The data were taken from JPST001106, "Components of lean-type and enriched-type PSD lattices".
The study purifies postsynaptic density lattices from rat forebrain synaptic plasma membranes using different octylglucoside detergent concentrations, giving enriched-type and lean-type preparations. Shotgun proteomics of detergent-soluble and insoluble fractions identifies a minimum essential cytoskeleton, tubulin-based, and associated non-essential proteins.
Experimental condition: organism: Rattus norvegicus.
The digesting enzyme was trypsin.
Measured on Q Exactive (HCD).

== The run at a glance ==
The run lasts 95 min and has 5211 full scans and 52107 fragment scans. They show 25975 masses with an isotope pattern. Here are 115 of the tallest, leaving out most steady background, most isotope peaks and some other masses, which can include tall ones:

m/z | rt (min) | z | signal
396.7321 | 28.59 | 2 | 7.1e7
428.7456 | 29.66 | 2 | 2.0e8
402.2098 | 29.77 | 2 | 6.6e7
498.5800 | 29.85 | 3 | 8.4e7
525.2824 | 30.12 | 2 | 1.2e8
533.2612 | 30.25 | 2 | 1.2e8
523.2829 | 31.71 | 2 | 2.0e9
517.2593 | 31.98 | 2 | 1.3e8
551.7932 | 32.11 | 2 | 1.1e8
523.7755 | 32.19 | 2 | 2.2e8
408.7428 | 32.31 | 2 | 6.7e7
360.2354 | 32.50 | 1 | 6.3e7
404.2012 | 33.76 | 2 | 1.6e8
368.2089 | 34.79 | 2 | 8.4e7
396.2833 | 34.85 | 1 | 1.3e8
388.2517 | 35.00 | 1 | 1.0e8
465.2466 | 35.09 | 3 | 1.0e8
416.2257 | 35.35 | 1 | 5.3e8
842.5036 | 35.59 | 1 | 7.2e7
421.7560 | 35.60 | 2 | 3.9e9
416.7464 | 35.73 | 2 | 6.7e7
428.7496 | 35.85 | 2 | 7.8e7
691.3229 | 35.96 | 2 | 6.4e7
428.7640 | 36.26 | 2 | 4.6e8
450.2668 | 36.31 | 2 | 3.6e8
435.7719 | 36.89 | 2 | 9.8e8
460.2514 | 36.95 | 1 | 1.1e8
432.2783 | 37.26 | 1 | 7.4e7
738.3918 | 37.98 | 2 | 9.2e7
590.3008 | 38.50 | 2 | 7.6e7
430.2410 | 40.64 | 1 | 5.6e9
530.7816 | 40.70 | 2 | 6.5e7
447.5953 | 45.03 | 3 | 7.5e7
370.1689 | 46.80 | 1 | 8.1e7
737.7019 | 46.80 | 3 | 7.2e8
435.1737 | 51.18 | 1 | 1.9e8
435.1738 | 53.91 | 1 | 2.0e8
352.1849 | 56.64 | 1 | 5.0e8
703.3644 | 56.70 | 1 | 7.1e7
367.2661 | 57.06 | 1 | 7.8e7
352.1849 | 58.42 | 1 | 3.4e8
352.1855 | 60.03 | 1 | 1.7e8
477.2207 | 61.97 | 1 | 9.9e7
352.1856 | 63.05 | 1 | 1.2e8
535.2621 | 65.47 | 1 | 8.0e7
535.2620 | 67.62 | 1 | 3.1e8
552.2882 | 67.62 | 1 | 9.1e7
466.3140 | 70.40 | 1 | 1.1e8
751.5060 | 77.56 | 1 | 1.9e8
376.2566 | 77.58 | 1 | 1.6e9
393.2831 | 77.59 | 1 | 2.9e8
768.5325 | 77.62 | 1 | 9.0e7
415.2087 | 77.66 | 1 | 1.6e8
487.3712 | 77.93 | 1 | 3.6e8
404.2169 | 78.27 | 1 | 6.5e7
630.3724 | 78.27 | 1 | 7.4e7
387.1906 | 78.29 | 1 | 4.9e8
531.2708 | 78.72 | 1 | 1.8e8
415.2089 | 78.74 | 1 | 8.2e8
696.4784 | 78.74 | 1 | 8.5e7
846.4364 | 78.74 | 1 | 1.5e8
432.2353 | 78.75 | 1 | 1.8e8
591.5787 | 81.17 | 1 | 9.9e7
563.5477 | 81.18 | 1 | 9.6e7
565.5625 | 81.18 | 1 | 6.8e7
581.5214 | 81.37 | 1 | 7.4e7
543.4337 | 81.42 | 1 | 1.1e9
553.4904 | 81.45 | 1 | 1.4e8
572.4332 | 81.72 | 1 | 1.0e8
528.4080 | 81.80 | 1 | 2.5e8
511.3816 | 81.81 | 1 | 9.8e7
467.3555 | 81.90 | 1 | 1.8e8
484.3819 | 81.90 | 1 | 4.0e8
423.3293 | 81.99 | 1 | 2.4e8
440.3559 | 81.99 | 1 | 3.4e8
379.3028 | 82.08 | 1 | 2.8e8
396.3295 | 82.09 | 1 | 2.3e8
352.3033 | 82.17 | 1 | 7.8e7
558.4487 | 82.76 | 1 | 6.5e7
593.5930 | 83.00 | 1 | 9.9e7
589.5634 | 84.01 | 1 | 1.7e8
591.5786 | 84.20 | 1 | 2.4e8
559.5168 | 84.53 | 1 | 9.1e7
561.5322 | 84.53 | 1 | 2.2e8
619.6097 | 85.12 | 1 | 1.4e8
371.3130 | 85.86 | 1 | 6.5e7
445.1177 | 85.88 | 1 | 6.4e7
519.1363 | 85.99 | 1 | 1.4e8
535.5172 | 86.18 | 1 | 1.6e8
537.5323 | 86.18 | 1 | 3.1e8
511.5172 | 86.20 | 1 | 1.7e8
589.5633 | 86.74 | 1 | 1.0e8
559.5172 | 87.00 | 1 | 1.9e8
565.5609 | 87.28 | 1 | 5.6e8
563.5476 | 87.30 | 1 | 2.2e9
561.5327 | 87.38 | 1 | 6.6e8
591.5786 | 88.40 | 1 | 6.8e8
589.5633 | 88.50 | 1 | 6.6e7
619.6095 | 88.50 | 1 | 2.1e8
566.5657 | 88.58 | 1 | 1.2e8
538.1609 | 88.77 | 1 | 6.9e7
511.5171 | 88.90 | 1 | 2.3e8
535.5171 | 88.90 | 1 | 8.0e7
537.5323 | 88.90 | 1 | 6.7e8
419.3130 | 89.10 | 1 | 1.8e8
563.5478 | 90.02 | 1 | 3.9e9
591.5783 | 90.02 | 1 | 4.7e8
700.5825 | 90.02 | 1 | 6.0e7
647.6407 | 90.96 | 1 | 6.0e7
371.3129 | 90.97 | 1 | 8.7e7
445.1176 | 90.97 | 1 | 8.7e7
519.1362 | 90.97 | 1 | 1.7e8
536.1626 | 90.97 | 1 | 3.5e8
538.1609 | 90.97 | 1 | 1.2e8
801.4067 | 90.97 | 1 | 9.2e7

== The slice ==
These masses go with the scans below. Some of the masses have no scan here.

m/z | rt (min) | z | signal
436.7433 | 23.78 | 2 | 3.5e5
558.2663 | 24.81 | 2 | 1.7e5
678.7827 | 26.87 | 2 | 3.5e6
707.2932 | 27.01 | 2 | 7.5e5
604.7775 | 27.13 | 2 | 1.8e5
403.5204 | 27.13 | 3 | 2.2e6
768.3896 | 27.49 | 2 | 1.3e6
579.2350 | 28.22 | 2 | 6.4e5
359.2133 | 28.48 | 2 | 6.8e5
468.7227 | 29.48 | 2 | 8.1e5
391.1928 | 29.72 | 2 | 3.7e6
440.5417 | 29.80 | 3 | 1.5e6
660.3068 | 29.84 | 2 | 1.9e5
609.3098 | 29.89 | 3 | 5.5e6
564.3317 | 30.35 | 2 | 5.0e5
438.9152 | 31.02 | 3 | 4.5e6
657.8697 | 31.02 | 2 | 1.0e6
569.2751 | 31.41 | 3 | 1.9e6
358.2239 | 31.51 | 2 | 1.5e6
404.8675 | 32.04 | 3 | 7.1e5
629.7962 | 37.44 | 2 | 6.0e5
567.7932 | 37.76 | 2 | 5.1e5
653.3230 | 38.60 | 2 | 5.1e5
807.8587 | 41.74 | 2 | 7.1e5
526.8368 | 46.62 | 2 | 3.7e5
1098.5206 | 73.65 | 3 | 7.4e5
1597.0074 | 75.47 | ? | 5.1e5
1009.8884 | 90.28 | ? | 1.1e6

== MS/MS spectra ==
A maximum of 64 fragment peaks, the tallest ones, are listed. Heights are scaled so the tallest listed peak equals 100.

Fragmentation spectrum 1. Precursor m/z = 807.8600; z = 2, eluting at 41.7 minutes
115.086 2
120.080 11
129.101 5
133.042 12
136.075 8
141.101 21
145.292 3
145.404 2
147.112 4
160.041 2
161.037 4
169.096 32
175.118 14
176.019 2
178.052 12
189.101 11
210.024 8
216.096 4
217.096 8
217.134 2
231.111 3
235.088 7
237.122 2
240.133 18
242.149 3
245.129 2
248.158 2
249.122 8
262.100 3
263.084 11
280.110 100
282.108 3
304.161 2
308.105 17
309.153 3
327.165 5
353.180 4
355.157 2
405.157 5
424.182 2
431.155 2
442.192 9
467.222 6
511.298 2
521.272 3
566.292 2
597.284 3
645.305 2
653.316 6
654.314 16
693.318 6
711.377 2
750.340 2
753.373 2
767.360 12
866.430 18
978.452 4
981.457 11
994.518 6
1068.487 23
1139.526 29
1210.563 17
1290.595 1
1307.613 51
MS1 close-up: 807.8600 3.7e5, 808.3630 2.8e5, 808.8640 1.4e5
Plausible peptides: {"C(cam)FPAASDVNSVYER": "firm"}
Interpreted peaks:
175.118 y1
304.161 y2
467.222 y3
566.292 y4
653.316 y5
767.360 y6
866.430 y7
981.457 y8
1068.487 y9
1139.526 y10
1210.563 y11
1307.613 y12
654.314 y12^2
308.105 b2
405.157 b3
750.340 y6-NH3
1290.595 y12-NH3
645.305 y12-H2O^2
133.042 a1
280.110 a2
141.101 int(PA-CO)
169.096 int(PA)
217.134 int(FP-CO)
240.133 int(PAA)
245.129 int(FP)
327.165 int(PAAS)
442.192 int(PAASD)
120.080 F immonium
136.075 Y immonium

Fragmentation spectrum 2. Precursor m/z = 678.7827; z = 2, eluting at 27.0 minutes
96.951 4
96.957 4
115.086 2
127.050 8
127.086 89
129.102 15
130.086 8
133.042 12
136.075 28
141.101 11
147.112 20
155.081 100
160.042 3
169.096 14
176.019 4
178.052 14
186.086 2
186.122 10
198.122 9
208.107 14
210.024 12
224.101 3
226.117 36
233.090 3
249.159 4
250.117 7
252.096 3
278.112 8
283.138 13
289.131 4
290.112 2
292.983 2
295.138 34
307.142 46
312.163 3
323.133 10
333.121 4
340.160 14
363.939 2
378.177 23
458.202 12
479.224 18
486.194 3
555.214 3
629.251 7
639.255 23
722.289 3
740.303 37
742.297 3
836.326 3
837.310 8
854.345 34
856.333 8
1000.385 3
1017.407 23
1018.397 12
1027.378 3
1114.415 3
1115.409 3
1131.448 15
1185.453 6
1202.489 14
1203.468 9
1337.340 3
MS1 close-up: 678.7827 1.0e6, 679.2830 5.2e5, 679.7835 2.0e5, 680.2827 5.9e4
Plausible peptides: {"GPANYNTC(cam)TAC(cam)K": "firm"}
Interpreted peaks:
147.112 y1
307.142 y2
378.177 y3
479.224 y4
639.255 y5
740.303 y6
854.345 y7
1017.407 y8
1131.448 y9
1202.489 y10
155.081 b2
226.117 b3
340.160 b4
129.102 y1-H2O
130.086 y1-NH3
289.131 y2-H2O
290.112 y2-NH3
722.289 y6-H2O
836.326 y7-H2O
837.310 y7-NH3
1000.385 y8-NH3
1114.415 y9-NH3
1185.453 y10-NH3
208.107 b3-H2O
323.133 b4-NH3
486.194 b5-NH3
127.086 a2
198.122 a3
312.163 a4
141.101 int(PA-CO)
169.096 int(PA)
186.086 int(AN)
250.117 int(NY-CO)
278.112 int(NY)
283.138 int(PAN)
333.121 int(C(cam)TA)
133.042 C(cam) immonium
136.075 Y immonium
1115.409 y9-NH3 isotope

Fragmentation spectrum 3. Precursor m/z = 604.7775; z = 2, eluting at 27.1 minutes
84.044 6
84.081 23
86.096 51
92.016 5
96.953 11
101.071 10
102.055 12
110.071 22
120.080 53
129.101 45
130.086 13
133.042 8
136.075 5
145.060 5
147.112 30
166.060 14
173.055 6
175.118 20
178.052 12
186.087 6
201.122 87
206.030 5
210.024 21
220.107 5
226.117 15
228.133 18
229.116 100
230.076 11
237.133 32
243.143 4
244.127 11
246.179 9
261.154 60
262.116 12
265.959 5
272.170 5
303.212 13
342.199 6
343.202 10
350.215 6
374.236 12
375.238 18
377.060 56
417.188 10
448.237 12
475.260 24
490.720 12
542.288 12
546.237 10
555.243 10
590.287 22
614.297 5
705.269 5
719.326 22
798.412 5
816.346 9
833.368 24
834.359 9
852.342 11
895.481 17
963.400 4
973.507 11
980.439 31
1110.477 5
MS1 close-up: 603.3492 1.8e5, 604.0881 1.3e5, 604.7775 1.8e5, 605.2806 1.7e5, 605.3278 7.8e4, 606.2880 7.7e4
Plausible peptides: {"VEFNEDGDRK": "firm"}
Interpreted peaks:
147.112 y1
303.212 y2
475.260 y4
590.287 y5
719.326 y6
833.368 y7
417.188 y7^2
980.439 y8
490.720 y8^2
555.243 y9^2
229.116 b2
129.101 y1-H2O
130.086 y1-NH3
816.346 y7-NH3
963.400 y8-NH3
546.237 y9-H2O^2
201.122 a2
145.060 int(DG-CO)
173.055 int(DG)
262.116 int(FN)
84.044 E-H2O immonium
84.081 K-NH3 immonium
102.055 E immonium
120.080 F immonium

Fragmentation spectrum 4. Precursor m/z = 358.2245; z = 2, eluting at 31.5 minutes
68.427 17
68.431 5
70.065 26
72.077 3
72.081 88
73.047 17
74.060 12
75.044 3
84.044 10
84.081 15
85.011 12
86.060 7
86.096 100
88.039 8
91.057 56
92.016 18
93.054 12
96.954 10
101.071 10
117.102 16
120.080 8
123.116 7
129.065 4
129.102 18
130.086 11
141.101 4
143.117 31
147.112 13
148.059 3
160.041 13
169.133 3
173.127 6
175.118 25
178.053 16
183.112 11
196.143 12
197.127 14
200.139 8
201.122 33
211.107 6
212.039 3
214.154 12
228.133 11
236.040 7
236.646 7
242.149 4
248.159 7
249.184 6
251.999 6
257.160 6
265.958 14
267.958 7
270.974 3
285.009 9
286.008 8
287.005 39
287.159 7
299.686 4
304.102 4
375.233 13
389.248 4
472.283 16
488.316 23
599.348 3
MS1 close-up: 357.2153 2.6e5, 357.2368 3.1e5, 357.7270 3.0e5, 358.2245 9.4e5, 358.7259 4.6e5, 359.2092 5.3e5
Plausible peptides: {"AGVLTVR": "fair"}
Interpreted peaks:
175.118 y1
375.233 y3
488.316 y4
129.065 b2
228.133 b3
257.160 y2-NH3
101.071 a2
200.139 a3
72.081 V immonium
74.060 T immonium
86.096 L/I immonium

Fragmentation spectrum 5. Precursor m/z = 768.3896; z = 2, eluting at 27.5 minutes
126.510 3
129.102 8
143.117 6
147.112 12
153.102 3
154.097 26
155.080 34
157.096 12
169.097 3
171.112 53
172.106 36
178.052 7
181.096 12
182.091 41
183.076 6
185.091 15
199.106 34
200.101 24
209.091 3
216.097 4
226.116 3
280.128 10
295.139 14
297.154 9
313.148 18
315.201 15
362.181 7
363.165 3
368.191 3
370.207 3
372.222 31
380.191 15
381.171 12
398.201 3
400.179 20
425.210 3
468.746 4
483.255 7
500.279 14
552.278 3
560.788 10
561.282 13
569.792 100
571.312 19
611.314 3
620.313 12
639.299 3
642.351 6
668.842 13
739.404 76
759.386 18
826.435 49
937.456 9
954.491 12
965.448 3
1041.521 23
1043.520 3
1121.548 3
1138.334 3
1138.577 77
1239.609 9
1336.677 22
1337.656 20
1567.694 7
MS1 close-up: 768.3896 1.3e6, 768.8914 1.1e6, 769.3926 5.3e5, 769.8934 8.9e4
Plausible peptides: {"QAPTPSQSPAAQGPAK": "firm"}
Interpreted peaks:
147.112 y1
315.201 y3
372.222 y4
500.279 y5
571.312 y6
642.351 y7
739.404 y8
370.207 y8^2
826.435 y9
954.491 y10
1041.521 y11
1138.577 y12
569.792 y12^2
620.313 y13^2
1336.677 y14
668.842 y14^2
200.101 b2
297.154 b3
398.201 b4
129.102 y1-H2O
483.255 y5-NH3
468.746 y10-H2O^2
1121.548 y12-NH3
560.788 y12-H2O^2
561.282 y12-NH3^2
611.314 y13-H2O^2
182.091 b2-H2O
183.076 b2-NH3
280.128 b3-NH3
380.191 b4-H2O
381.171 b4-NH3
172.106 a2
759.386 prec-H2O^2
155.080 int(GP)
157.096 int(PS-CO)
169.097 int(AP)
171.112 int(PT-CO)
181.096 int(PT-H2O)
185.091 int(PS)
199.106 int(PT)
216.097 int(SQ)
226.116 int(GPA)
295.139 int(PSQ-H2O)
313.148 int(PSQ)
368.191 int(PAAQ)
400.179 int(PSQS)
425.210 int(PAAQG)

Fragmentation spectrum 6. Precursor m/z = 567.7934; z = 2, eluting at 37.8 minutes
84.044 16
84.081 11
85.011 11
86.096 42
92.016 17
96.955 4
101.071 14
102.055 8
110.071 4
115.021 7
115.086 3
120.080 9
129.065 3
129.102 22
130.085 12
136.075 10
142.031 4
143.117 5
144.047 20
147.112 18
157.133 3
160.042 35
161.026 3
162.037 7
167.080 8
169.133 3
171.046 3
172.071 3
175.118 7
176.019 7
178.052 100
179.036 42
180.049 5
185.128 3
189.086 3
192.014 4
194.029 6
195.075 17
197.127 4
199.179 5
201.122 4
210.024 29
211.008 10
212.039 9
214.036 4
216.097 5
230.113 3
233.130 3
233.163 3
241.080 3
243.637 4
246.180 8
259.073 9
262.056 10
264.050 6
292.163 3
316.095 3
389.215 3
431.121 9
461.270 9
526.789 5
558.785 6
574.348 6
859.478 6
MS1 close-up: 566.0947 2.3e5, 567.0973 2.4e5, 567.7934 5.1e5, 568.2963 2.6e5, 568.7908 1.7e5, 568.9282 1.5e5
Plausible peptides: {"QM(ox)GDILSQVK": "firm"}
Interpreted peaks:
147.112 y1
246.180 y2
461.270 y4
574.348 y5
859.478 y8
129.102 y1-H2O
130.085 y1-NH3
259.073 b2-NH3
316.095 b3-NH3
431.121 b4-NH3
101.071 a1
558.785 prec-H2O^2
84.044 Q-NH3 immonium
84.081 K-NH3 immonium
86.096 L/I immonium

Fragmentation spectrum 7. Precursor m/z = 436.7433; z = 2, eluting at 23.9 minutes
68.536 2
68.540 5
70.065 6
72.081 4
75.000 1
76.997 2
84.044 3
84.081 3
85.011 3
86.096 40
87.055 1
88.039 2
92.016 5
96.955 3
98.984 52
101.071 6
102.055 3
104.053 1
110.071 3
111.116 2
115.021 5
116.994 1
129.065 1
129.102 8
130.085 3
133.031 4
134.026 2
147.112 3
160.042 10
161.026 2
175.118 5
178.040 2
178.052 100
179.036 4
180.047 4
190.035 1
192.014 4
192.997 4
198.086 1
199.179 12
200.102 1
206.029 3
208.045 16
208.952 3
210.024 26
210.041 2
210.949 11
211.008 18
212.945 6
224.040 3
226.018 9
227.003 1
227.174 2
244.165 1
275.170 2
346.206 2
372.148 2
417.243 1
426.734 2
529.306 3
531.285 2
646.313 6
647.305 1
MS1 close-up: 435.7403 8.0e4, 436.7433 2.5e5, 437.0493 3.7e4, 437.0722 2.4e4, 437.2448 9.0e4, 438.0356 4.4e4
Plausible peptides: {"IIDGGAAQK": "firm"}
Interpreted peaks:
147.112 y1
275.170 y2
346.206 y3
417.243 y4
531.285 y6
646.313 y7
227.174 b2
129.102 y1-H2O
130.085 y1-NH3
199.179 a2
84.044 Q-NH3 immonium
84.081 K-NH3 immonium
86.096 L/I immonium
88.039 D immonium
101.071 Q immonium

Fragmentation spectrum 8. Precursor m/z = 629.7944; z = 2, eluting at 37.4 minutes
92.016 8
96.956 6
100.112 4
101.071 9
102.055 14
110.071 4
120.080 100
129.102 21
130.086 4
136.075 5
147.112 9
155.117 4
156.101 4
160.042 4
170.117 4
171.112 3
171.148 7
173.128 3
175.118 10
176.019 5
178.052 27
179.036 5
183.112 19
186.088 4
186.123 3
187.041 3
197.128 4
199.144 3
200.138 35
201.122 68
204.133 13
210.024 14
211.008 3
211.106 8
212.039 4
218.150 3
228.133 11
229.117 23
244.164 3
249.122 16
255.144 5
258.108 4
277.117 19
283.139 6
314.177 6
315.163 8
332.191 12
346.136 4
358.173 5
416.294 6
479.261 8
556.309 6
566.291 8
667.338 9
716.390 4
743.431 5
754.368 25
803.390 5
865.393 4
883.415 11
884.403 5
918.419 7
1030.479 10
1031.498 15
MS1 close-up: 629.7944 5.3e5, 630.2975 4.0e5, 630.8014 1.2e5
Plausible peptides: {"EVFESTSFQGK": "good"}
Interpreted peaks:
147.112 y1
204.133 y2
332.191 y3
479.261 y4
566.291 y5
667.338 y6
754.368 y7
883.415 y8
1030.479 y9
229.117 b2
129.102 y1-H2O
130.086 y1-NH3
186.123 y2-H2O
315.163 y3-NH3
865.393 y8-H2O
211.106 b2-H2O
358.173 b3-H2O
102.055 a1
201.122 a2
186.088 int(QG)
249.122 int(FE-CO)
277.117 int(FE)
101.071 Q immonium
120.080 F immonium

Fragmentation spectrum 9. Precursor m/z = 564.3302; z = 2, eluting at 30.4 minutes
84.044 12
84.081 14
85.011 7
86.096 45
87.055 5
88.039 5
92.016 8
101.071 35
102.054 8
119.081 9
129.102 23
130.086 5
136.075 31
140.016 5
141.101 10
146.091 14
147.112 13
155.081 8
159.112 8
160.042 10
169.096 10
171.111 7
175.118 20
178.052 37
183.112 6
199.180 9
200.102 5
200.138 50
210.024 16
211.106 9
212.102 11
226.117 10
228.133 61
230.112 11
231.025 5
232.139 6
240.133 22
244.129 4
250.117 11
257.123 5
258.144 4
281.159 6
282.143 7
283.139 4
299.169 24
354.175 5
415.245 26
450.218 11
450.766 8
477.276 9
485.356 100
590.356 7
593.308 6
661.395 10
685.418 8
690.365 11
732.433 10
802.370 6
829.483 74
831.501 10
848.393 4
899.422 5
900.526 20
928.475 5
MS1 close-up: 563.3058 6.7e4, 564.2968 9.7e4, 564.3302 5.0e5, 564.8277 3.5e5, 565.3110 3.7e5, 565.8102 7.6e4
Plausible peptides: {"NLAPAAISSKR": "good"}
Interpreted peaks:
175.118 y1
477.276 y4
590.356 y5
661.395 y6
732.433 y7
829.483 y8
415.245 y8^2
900.526 y9
450.766 y9^2
228.133 b2
299.169 b3
211.106 b2-NH3
281.159 b3-H2O
282.143 b3-NH3
87.055 a1
200.138 a2
141.101 int(AP-CO)
169.096 int(AP)
240.133 int(APA)
84.081 K-NH3 immonium
86.096 L/I immonium

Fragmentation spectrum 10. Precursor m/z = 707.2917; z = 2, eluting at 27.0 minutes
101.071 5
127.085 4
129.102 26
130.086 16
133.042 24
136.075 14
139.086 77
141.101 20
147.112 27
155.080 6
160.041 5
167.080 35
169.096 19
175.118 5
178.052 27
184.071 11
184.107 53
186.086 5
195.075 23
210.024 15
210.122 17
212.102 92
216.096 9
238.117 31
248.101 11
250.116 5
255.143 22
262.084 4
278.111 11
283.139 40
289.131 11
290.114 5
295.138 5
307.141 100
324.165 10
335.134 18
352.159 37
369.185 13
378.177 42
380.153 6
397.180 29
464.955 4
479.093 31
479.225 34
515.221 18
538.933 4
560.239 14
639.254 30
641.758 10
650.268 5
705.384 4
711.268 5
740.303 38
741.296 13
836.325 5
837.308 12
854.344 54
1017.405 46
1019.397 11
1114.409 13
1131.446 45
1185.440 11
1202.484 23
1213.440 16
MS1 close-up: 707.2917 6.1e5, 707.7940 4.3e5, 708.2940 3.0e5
Against scan 2, this peptide measures about 57.02 Da heavier. Shared peaks include scan 2's y3, y4, y5, y6, y7, y8, y9 and y10. Shifted by that mass: scan 2's b2 to 212.102, b3 to 283.139, b4 to 397.180.
Plausible peptides: {"(cam)-GPANYNTC(cam)TAC(cam)K": "good"}
Interpreted peaks:
147.112 y1
307.141 y2
378.177 y3
479.225 y4
639.254 y5
740.303 y6
854.344 y7
1017.405 y8
1131.446 y9
1202.484 y10
650.268 y11^2
212.102 b2
283.139 b3
397.180 b4
560.239 b5
129.102 y1-H2O
130.086 y1-NH3
289.131 y2-H2O
290.114 y2-NH3
836.325 y7-H2O
641.758 y11-NH3^2
380.153 b4-NH3
184.107 a2
255.143 a3
369.185 a4
141.101 int(PA-CO)
169.096 int(PA)
186.086 int(AN)
216.096 int(NT)
250.116 int(NY-CO)
262.084 int(TC(cam))
278.111 int(NY)
133.042 C(cam) immonium
136.075 Y immonium

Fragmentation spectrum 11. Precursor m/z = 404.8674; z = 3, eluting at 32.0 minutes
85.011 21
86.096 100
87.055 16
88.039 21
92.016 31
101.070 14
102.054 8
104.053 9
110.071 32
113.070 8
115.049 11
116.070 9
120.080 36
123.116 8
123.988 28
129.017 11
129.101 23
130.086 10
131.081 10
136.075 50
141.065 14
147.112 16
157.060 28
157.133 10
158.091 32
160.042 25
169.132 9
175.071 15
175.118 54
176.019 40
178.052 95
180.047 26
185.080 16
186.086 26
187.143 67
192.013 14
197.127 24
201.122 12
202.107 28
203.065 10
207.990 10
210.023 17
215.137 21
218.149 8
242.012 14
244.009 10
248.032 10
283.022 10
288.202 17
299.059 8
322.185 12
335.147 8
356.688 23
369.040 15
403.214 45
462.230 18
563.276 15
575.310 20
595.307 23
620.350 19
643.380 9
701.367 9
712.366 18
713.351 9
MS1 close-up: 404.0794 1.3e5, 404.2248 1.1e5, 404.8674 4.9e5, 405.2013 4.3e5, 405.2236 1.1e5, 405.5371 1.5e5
Plausible peptides: {"SDNALHLASER": "firm"}
Interpreted peaks:
175.118 y1
462.230 y4
575.310 y5
712.366 y6
356.688 y6^2
563.276 y10^2
203.065 b2
158.091 y1-NH3
175.071 a2
322.185 int(ALH)
86.096 L/I immonium
87.055 N immonium
88.039 D immonium
102.054 E immonium
110.071 H immonium

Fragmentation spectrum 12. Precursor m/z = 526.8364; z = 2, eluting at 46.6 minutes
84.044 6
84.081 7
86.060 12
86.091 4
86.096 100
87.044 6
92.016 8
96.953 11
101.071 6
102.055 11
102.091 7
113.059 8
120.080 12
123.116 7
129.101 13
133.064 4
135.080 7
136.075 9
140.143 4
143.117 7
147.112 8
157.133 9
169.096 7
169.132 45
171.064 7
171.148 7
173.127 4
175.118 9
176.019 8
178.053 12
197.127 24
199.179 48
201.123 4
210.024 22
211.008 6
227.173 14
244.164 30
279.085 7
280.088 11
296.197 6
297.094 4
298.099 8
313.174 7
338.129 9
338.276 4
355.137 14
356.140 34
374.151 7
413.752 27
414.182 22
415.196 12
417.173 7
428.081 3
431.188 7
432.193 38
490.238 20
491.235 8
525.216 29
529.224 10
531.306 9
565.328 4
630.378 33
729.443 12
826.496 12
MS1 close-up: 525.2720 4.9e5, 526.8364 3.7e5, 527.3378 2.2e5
Plausible peptides: {"LLPVVSSLPK": "firm"}
Interpreted peaks:
147.112 y1
244.164 y2
531.306 y5
630.378 y6
729.443 y7
826.496 y8
413.752 y8^2
227.173 b2
129.101 y1-H2O
199.179 a2
296.197 int(PVV)
84.081 K-NH3 immonium
86.096 L/I immonium

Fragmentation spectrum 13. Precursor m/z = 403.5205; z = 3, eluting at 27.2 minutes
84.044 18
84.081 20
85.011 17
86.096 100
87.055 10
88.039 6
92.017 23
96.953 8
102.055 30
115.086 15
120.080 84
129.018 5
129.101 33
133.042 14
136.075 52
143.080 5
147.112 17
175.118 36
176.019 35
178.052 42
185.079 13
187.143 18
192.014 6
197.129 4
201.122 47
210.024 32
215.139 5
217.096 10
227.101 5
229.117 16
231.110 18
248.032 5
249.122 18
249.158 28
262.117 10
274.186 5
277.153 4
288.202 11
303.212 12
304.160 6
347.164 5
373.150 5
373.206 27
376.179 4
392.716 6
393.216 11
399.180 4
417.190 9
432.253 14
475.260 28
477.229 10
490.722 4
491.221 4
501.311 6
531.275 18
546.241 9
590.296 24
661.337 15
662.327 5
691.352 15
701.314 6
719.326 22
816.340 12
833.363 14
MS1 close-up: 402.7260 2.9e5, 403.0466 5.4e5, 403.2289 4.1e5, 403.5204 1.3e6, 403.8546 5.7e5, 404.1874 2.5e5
The same neutral mass as scan 3, in a different charge state and at about the same time. Recurring here: that scan's b2, y1, y2, y4, y6, y7, y7^2 and y8^2.
Plausible peptides: {"VEFNEDGDRK": "firm"}
Interpreted peaks:
147.112 y1
303.212 y2
475.260 y4
719.326 y6
833.363 y7
417.190 y7^2
490.722 y8^2
229.117 b2
376.179 b3
129.101 y1-H2O
701.314 y6-H2O
816.340 y7-NH3
546.241 y9-H2O^2
201.122 a2
84.044 E-H2O immonium
84.081 K-NH3 immonium
87.055 N immonium
88.039 D immonium
102.055 E immonium
120.080 F immonium
491.221 y8^2 isotope

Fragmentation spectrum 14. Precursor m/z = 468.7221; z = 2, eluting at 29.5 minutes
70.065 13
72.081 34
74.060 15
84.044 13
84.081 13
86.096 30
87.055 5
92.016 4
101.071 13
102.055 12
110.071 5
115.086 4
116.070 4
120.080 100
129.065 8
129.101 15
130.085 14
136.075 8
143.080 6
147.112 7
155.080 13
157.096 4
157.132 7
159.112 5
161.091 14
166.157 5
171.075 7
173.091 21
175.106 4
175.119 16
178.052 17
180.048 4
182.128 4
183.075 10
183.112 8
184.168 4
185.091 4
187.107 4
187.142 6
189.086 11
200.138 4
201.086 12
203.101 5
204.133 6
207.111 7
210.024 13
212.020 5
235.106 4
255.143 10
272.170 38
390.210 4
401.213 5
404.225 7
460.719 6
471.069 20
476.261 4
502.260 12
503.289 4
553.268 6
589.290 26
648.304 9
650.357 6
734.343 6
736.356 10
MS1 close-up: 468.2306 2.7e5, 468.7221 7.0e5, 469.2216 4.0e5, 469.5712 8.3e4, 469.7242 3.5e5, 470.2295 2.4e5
Plausible peptides: {"EAFSTEPR": "firm"}
Interpreted peaks:
175.119 y1
272.170 y2
401.213 y3
502.260 y4
589.290 y5
736.356 y6
201.086 b2
255.143 y2-NH3
183.075 b2-H2O
102.055 a1
173.091 a2
70.065 P immonium
74.060 T immonium
84.044 E-H2O immonium
120.080 F immonium

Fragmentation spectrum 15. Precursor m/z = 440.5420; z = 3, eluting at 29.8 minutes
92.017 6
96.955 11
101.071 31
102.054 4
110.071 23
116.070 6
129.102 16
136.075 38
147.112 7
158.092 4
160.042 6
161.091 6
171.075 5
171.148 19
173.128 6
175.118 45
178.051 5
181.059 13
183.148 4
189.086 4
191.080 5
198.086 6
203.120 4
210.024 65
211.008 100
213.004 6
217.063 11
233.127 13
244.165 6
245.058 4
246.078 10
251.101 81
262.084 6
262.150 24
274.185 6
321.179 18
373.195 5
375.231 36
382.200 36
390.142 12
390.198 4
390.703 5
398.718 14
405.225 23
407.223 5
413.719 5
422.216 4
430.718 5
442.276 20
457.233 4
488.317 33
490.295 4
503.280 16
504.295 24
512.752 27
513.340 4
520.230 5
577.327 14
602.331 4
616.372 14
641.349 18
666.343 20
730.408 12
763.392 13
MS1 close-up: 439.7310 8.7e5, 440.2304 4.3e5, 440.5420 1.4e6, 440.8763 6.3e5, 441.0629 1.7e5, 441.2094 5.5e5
Plausible peptides: {"DYQSGQHVMVR": "firm"}
Interpreted peaks:
175.118 y1
274.185 y2
405.225 y3
504.295 y4
641.349 y5
321.179 y5^2
413.719 y7^2
457.233 y8^2
158.092 y1-NH3
512.752 y9-NH3^2
251.101 a2
101.071 Q immonium
110.071 H immonium
136.075 Y immonium
Probable co-eluting peptide: M(ox)NQLLSR (2+), giving b2 262.084, y2 262.150, y3 375.231, b3 390.142, y4 488.317, y5 616.372

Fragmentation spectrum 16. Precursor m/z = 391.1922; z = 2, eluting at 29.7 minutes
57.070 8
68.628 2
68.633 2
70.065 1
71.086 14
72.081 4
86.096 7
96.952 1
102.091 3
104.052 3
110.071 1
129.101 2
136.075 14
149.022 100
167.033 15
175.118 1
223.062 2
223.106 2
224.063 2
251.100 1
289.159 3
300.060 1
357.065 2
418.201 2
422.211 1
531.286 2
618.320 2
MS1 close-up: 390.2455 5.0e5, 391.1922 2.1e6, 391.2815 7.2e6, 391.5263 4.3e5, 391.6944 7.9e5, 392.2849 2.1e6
Plausible peptides: {"YSLEGGR": "firm"}
Interpreted peaks:
175.118 y1
289.159 y3
418.201 y4
531.286 y5
618.320 y6
251.100 b2
223.106 a2
86.096 L/I immonium
136.075 Y immonium

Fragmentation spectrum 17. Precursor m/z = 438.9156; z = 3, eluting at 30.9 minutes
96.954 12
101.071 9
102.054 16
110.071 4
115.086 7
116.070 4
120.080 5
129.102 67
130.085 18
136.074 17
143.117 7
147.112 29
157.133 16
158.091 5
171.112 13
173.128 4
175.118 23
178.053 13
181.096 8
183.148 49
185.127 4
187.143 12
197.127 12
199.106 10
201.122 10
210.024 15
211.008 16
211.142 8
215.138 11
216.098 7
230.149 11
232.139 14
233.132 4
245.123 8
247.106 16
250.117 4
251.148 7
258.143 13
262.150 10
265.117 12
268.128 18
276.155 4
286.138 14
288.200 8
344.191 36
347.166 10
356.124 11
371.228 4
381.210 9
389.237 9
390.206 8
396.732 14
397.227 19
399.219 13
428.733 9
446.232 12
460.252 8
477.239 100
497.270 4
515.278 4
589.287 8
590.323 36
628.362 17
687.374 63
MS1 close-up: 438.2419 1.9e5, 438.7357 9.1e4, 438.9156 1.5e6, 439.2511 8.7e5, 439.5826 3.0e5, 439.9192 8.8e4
Plausible peptides: {"TKPTSLPISQSR": "firm"}
Interpreted peaks:
175.118 y1
262.150 y2
390.206 y3
477.239 y4
590.323 y5
687.374 y6
344.191 y6^2
230.149 b2
515.278 b5
258.143 b5^2
628.362 b6
158.091 y1-NH3
245.123 y2-NH3
497.270 b5-H2O
268.128 int(PTS-H2O)
286.138 int(PTS)
399.219 int(PTSL)
101.071 Q immonium

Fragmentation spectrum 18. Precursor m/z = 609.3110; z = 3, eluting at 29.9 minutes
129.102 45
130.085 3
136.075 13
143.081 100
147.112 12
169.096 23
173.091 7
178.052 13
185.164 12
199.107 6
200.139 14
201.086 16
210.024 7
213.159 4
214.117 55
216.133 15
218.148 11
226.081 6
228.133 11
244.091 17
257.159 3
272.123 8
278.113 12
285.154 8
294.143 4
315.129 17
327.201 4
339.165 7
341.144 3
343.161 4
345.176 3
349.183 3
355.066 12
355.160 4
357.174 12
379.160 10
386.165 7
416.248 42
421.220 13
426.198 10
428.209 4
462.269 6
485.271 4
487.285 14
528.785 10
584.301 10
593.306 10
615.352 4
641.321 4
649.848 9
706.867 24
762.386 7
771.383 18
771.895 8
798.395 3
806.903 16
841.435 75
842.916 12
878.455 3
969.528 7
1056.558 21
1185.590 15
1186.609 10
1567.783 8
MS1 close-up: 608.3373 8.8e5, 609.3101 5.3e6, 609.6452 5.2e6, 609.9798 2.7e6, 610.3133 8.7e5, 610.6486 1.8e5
Plausible peptides: {"AAAAENLESKPEQAPTAK": "firm"}
Interpreted peaks:
147.112 y1
218.148 y2
416.248 y4
487.285 y5
615.352 y6
841.435 y8
421.220 y8^2
969.528 y9
485.271 y9^2
1056.558 y10
528.785 y10^2
1185.590 y11
593.306 y11^2
649.848 y12^2
706.867 y13^2
771.383 y14^2
806.903 y15^2
143.081 b2
214.117 b3
285.154 b4
641.321 b7
129.102 y1-H2O
130.085 y1-NH3
200.139 y2-H2O
584.301 y11-H2O^2
762.386 y14-H2O^2
798.395 y15-NH3^2
257.159 a4
169.096 int(AP)
173.091 int(TA)
199.107 int(PT)
201.086 int(AE)
216.133 int(SK)
226.081 int(EN-H2O)
228.133 int(NL)
244.091 int(EN)
272.123 int(AAE)
315.129 int(AEN)
339.165 int(ENL-H2O)
343.161 int(AAAE)
345.176 int(ESK)
355.160 int(PEQ)
357.174 int(ENL)
386.165 int(AAEN)
426.198 int(PEQA)
428.209 int(AENL)

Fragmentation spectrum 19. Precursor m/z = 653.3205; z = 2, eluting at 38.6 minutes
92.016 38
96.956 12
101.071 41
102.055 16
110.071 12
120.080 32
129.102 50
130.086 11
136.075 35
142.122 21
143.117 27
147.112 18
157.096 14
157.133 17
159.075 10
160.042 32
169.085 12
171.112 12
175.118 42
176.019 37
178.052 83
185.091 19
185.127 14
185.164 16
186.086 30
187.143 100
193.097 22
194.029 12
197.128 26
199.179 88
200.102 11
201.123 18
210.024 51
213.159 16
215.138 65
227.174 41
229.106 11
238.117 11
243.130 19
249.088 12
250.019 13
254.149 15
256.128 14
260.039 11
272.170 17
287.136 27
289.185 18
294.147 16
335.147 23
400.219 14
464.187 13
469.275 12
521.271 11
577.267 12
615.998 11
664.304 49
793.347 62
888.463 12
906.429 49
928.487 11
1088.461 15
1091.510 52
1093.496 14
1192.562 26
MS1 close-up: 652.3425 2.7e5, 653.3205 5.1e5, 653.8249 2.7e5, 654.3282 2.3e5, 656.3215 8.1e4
Plausible peptides: {"ITGQLESLEC(cam)R": "firm"}
Interpreted peaks:
175.118 y1
335.147 y2
464.187 y3
577.267 y4
664.304 y5
793.347 y6
906.429 y7
1091.510 y9
1192.562 y10
215.138 b2
400.219 b4
197.128 b2-H2O
254.149 b3-H2O
187.143 a2
101.071 Q immonium
102.055 E immonium

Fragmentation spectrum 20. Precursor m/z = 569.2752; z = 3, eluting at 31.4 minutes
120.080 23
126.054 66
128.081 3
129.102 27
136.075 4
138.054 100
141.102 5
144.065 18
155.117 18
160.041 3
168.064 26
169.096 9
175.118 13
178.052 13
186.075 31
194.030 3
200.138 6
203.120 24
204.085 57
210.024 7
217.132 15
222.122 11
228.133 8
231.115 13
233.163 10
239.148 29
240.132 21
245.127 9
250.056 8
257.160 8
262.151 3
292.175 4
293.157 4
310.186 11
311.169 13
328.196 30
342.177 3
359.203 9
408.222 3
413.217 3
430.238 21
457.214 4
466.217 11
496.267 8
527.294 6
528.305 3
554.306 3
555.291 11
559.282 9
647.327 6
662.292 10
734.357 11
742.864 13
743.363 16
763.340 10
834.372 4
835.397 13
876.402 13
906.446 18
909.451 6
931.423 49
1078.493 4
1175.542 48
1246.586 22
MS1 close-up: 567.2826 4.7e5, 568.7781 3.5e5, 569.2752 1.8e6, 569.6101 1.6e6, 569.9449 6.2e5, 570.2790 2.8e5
Plausible peptides: unassigned

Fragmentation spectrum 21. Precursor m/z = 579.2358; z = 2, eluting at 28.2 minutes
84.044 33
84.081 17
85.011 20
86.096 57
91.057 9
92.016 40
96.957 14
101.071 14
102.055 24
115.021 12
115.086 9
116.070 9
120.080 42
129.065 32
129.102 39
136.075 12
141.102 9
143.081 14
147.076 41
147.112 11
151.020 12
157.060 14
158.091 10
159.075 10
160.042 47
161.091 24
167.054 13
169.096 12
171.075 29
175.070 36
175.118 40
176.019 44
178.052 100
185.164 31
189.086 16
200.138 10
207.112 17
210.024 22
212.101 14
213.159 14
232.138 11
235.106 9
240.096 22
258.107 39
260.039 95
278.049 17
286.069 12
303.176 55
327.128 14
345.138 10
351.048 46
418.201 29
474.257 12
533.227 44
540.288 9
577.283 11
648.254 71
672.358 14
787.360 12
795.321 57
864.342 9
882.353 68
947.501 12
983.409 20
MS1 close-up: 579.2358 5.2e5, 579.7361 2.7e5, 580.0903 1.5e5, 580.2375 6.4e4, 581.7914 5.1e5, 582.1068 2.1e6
Plausible peptides: {"SSTSFDDDAGR": "firm"}
Interpreted peaks:
175.118 y1
232.138 y2
303.176 y3
418.201 y4
533.227 y5
648.254 y6
795.321 y7
882.353 y8
983.409 y9
175.070 b2
158.091 y1-NH3
864.342 y8-H2O
157.060 b2-H2O
258.107 b3-H2O
345.138 b4-H2O
147.076 a2
120.080 F immonium

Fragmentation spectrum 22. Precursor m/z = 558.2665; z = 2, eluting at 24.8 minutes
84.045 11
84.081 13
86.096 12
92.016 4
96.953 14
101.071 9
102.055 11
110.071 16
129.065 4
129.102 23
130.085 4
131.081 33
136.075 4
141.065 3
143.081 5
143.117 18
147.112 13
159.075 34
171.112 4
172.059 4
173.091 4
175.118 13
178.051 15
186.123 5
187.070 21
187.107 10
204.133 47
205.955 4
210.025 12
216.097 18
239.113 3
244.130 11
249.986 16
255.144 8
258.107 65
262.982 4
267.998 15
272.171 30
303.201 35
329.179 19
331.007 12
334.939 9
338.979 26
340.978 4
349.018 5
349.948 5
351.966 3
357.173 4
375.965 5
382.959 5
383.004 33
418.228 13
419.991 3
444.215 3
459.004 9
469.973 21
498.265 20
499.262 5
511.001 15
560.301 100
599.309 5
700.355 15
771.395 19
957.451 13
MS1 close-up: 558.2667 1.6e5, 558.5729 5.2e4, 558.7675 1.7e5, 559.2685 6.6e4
Plausible peptides: {"SAGEATTPEPR": "firm"}
Interpreted peaks:
175.118 y1
272.171 y2
498.265 y4
599.309 y5
700.355 y6
771.395 y7
957.451 y9
159.075 b2
216.097 b3
255.144 y2-NH3
141.065 b2-H2O
131.081 a2
258.107 int(AGE)
84.045 E-H2O immonium
102.055 E immonium

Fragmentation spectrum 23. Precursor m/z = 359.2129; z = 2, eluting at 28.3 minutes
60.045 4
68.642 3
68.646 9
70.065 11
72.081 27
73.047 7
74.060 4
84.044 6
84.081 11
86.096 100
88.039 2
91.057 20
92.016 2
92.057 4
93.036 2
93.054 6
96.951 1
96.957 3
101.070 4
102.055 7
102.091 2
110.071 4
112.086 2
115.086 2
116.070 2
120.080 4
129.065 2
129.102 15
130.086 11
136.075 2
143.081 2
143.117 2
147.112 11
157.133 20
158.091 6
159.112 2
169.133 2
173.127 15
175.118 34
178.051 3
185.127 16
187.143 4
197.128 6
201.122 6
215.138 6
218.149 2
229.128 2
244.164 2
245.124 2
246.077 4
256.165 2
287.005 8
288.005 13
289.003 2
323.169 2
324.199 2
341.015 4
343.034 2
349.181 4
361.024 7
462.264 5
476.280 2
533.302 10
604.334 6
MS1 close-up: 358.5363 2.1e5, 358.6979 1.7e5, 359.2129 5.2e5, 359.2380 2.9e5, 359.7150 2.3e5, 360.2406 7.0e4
Plausible peptides: {"LAALSSR": "firm"}
Interpreted peaks:
175.118 y1
349.181 y3
462.264 y4
533.302 y5
604.334 y6
185.127 b2
256.165 b3
158.091 y1-NH3
245.124 y2-NH3
157.133 a2
115.086 int(AA-CO)
143.081 int(AA)
173.127 int(LS-CO)
201.122 int(LS)
60.045 S immonium
86.096 L/I immonium
112.086 R-NH3 immonium

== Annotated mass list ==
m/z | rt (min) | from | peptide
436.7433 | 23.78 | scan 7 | IIDGGAAQK
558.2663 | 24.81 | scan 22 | SAGEATTPEPR
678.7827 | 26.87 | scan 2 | GPANYNTC(cam)TAC(cam)K
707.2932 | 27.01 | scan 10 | (cam)-GPANYNTC(cam)TAC(cam)K
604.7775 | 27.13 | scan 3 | VEFNEDGDRK
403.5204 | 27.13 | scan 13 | VEFNEDGDRK
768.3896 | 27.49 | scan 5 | QAPTPSQSPAAQGPAK
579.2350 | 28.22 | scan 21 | SSTSFDDDAGR
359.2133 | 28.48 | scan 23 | LAALSSR
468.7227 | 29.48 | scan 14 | EAFSTEPR
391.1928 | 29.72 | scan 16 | YSLEGGR
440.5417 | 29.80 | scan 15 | DYQSGQHVMVR
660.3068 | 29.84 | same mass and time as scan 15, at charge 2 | DYQSGQHVMVR
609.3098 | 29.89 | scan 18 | AAAAENLESKPEQAPTAK
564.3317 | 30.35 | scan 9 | NLAPAAISSKR
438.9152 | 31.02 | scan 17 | TKPTSLPISQSR
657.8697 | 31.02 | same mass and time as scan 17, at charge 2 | TKPTSLPISQSR
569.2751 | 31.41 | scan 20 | unknown
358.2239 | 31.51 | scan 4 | AGVLTVR (uncertain)
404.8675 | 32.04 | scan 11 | SDNALHLASER
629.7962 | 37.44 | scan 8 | EVFESTSFQGK
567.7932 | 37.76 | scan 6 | QM(ox)GDILSQVK
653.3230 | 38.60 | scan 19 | ITGQLESLEC(cam)R
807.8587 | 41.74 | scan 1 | C(cam)FPAASDVNSVYER
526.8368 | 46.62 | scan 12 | LLPVVSSLPK
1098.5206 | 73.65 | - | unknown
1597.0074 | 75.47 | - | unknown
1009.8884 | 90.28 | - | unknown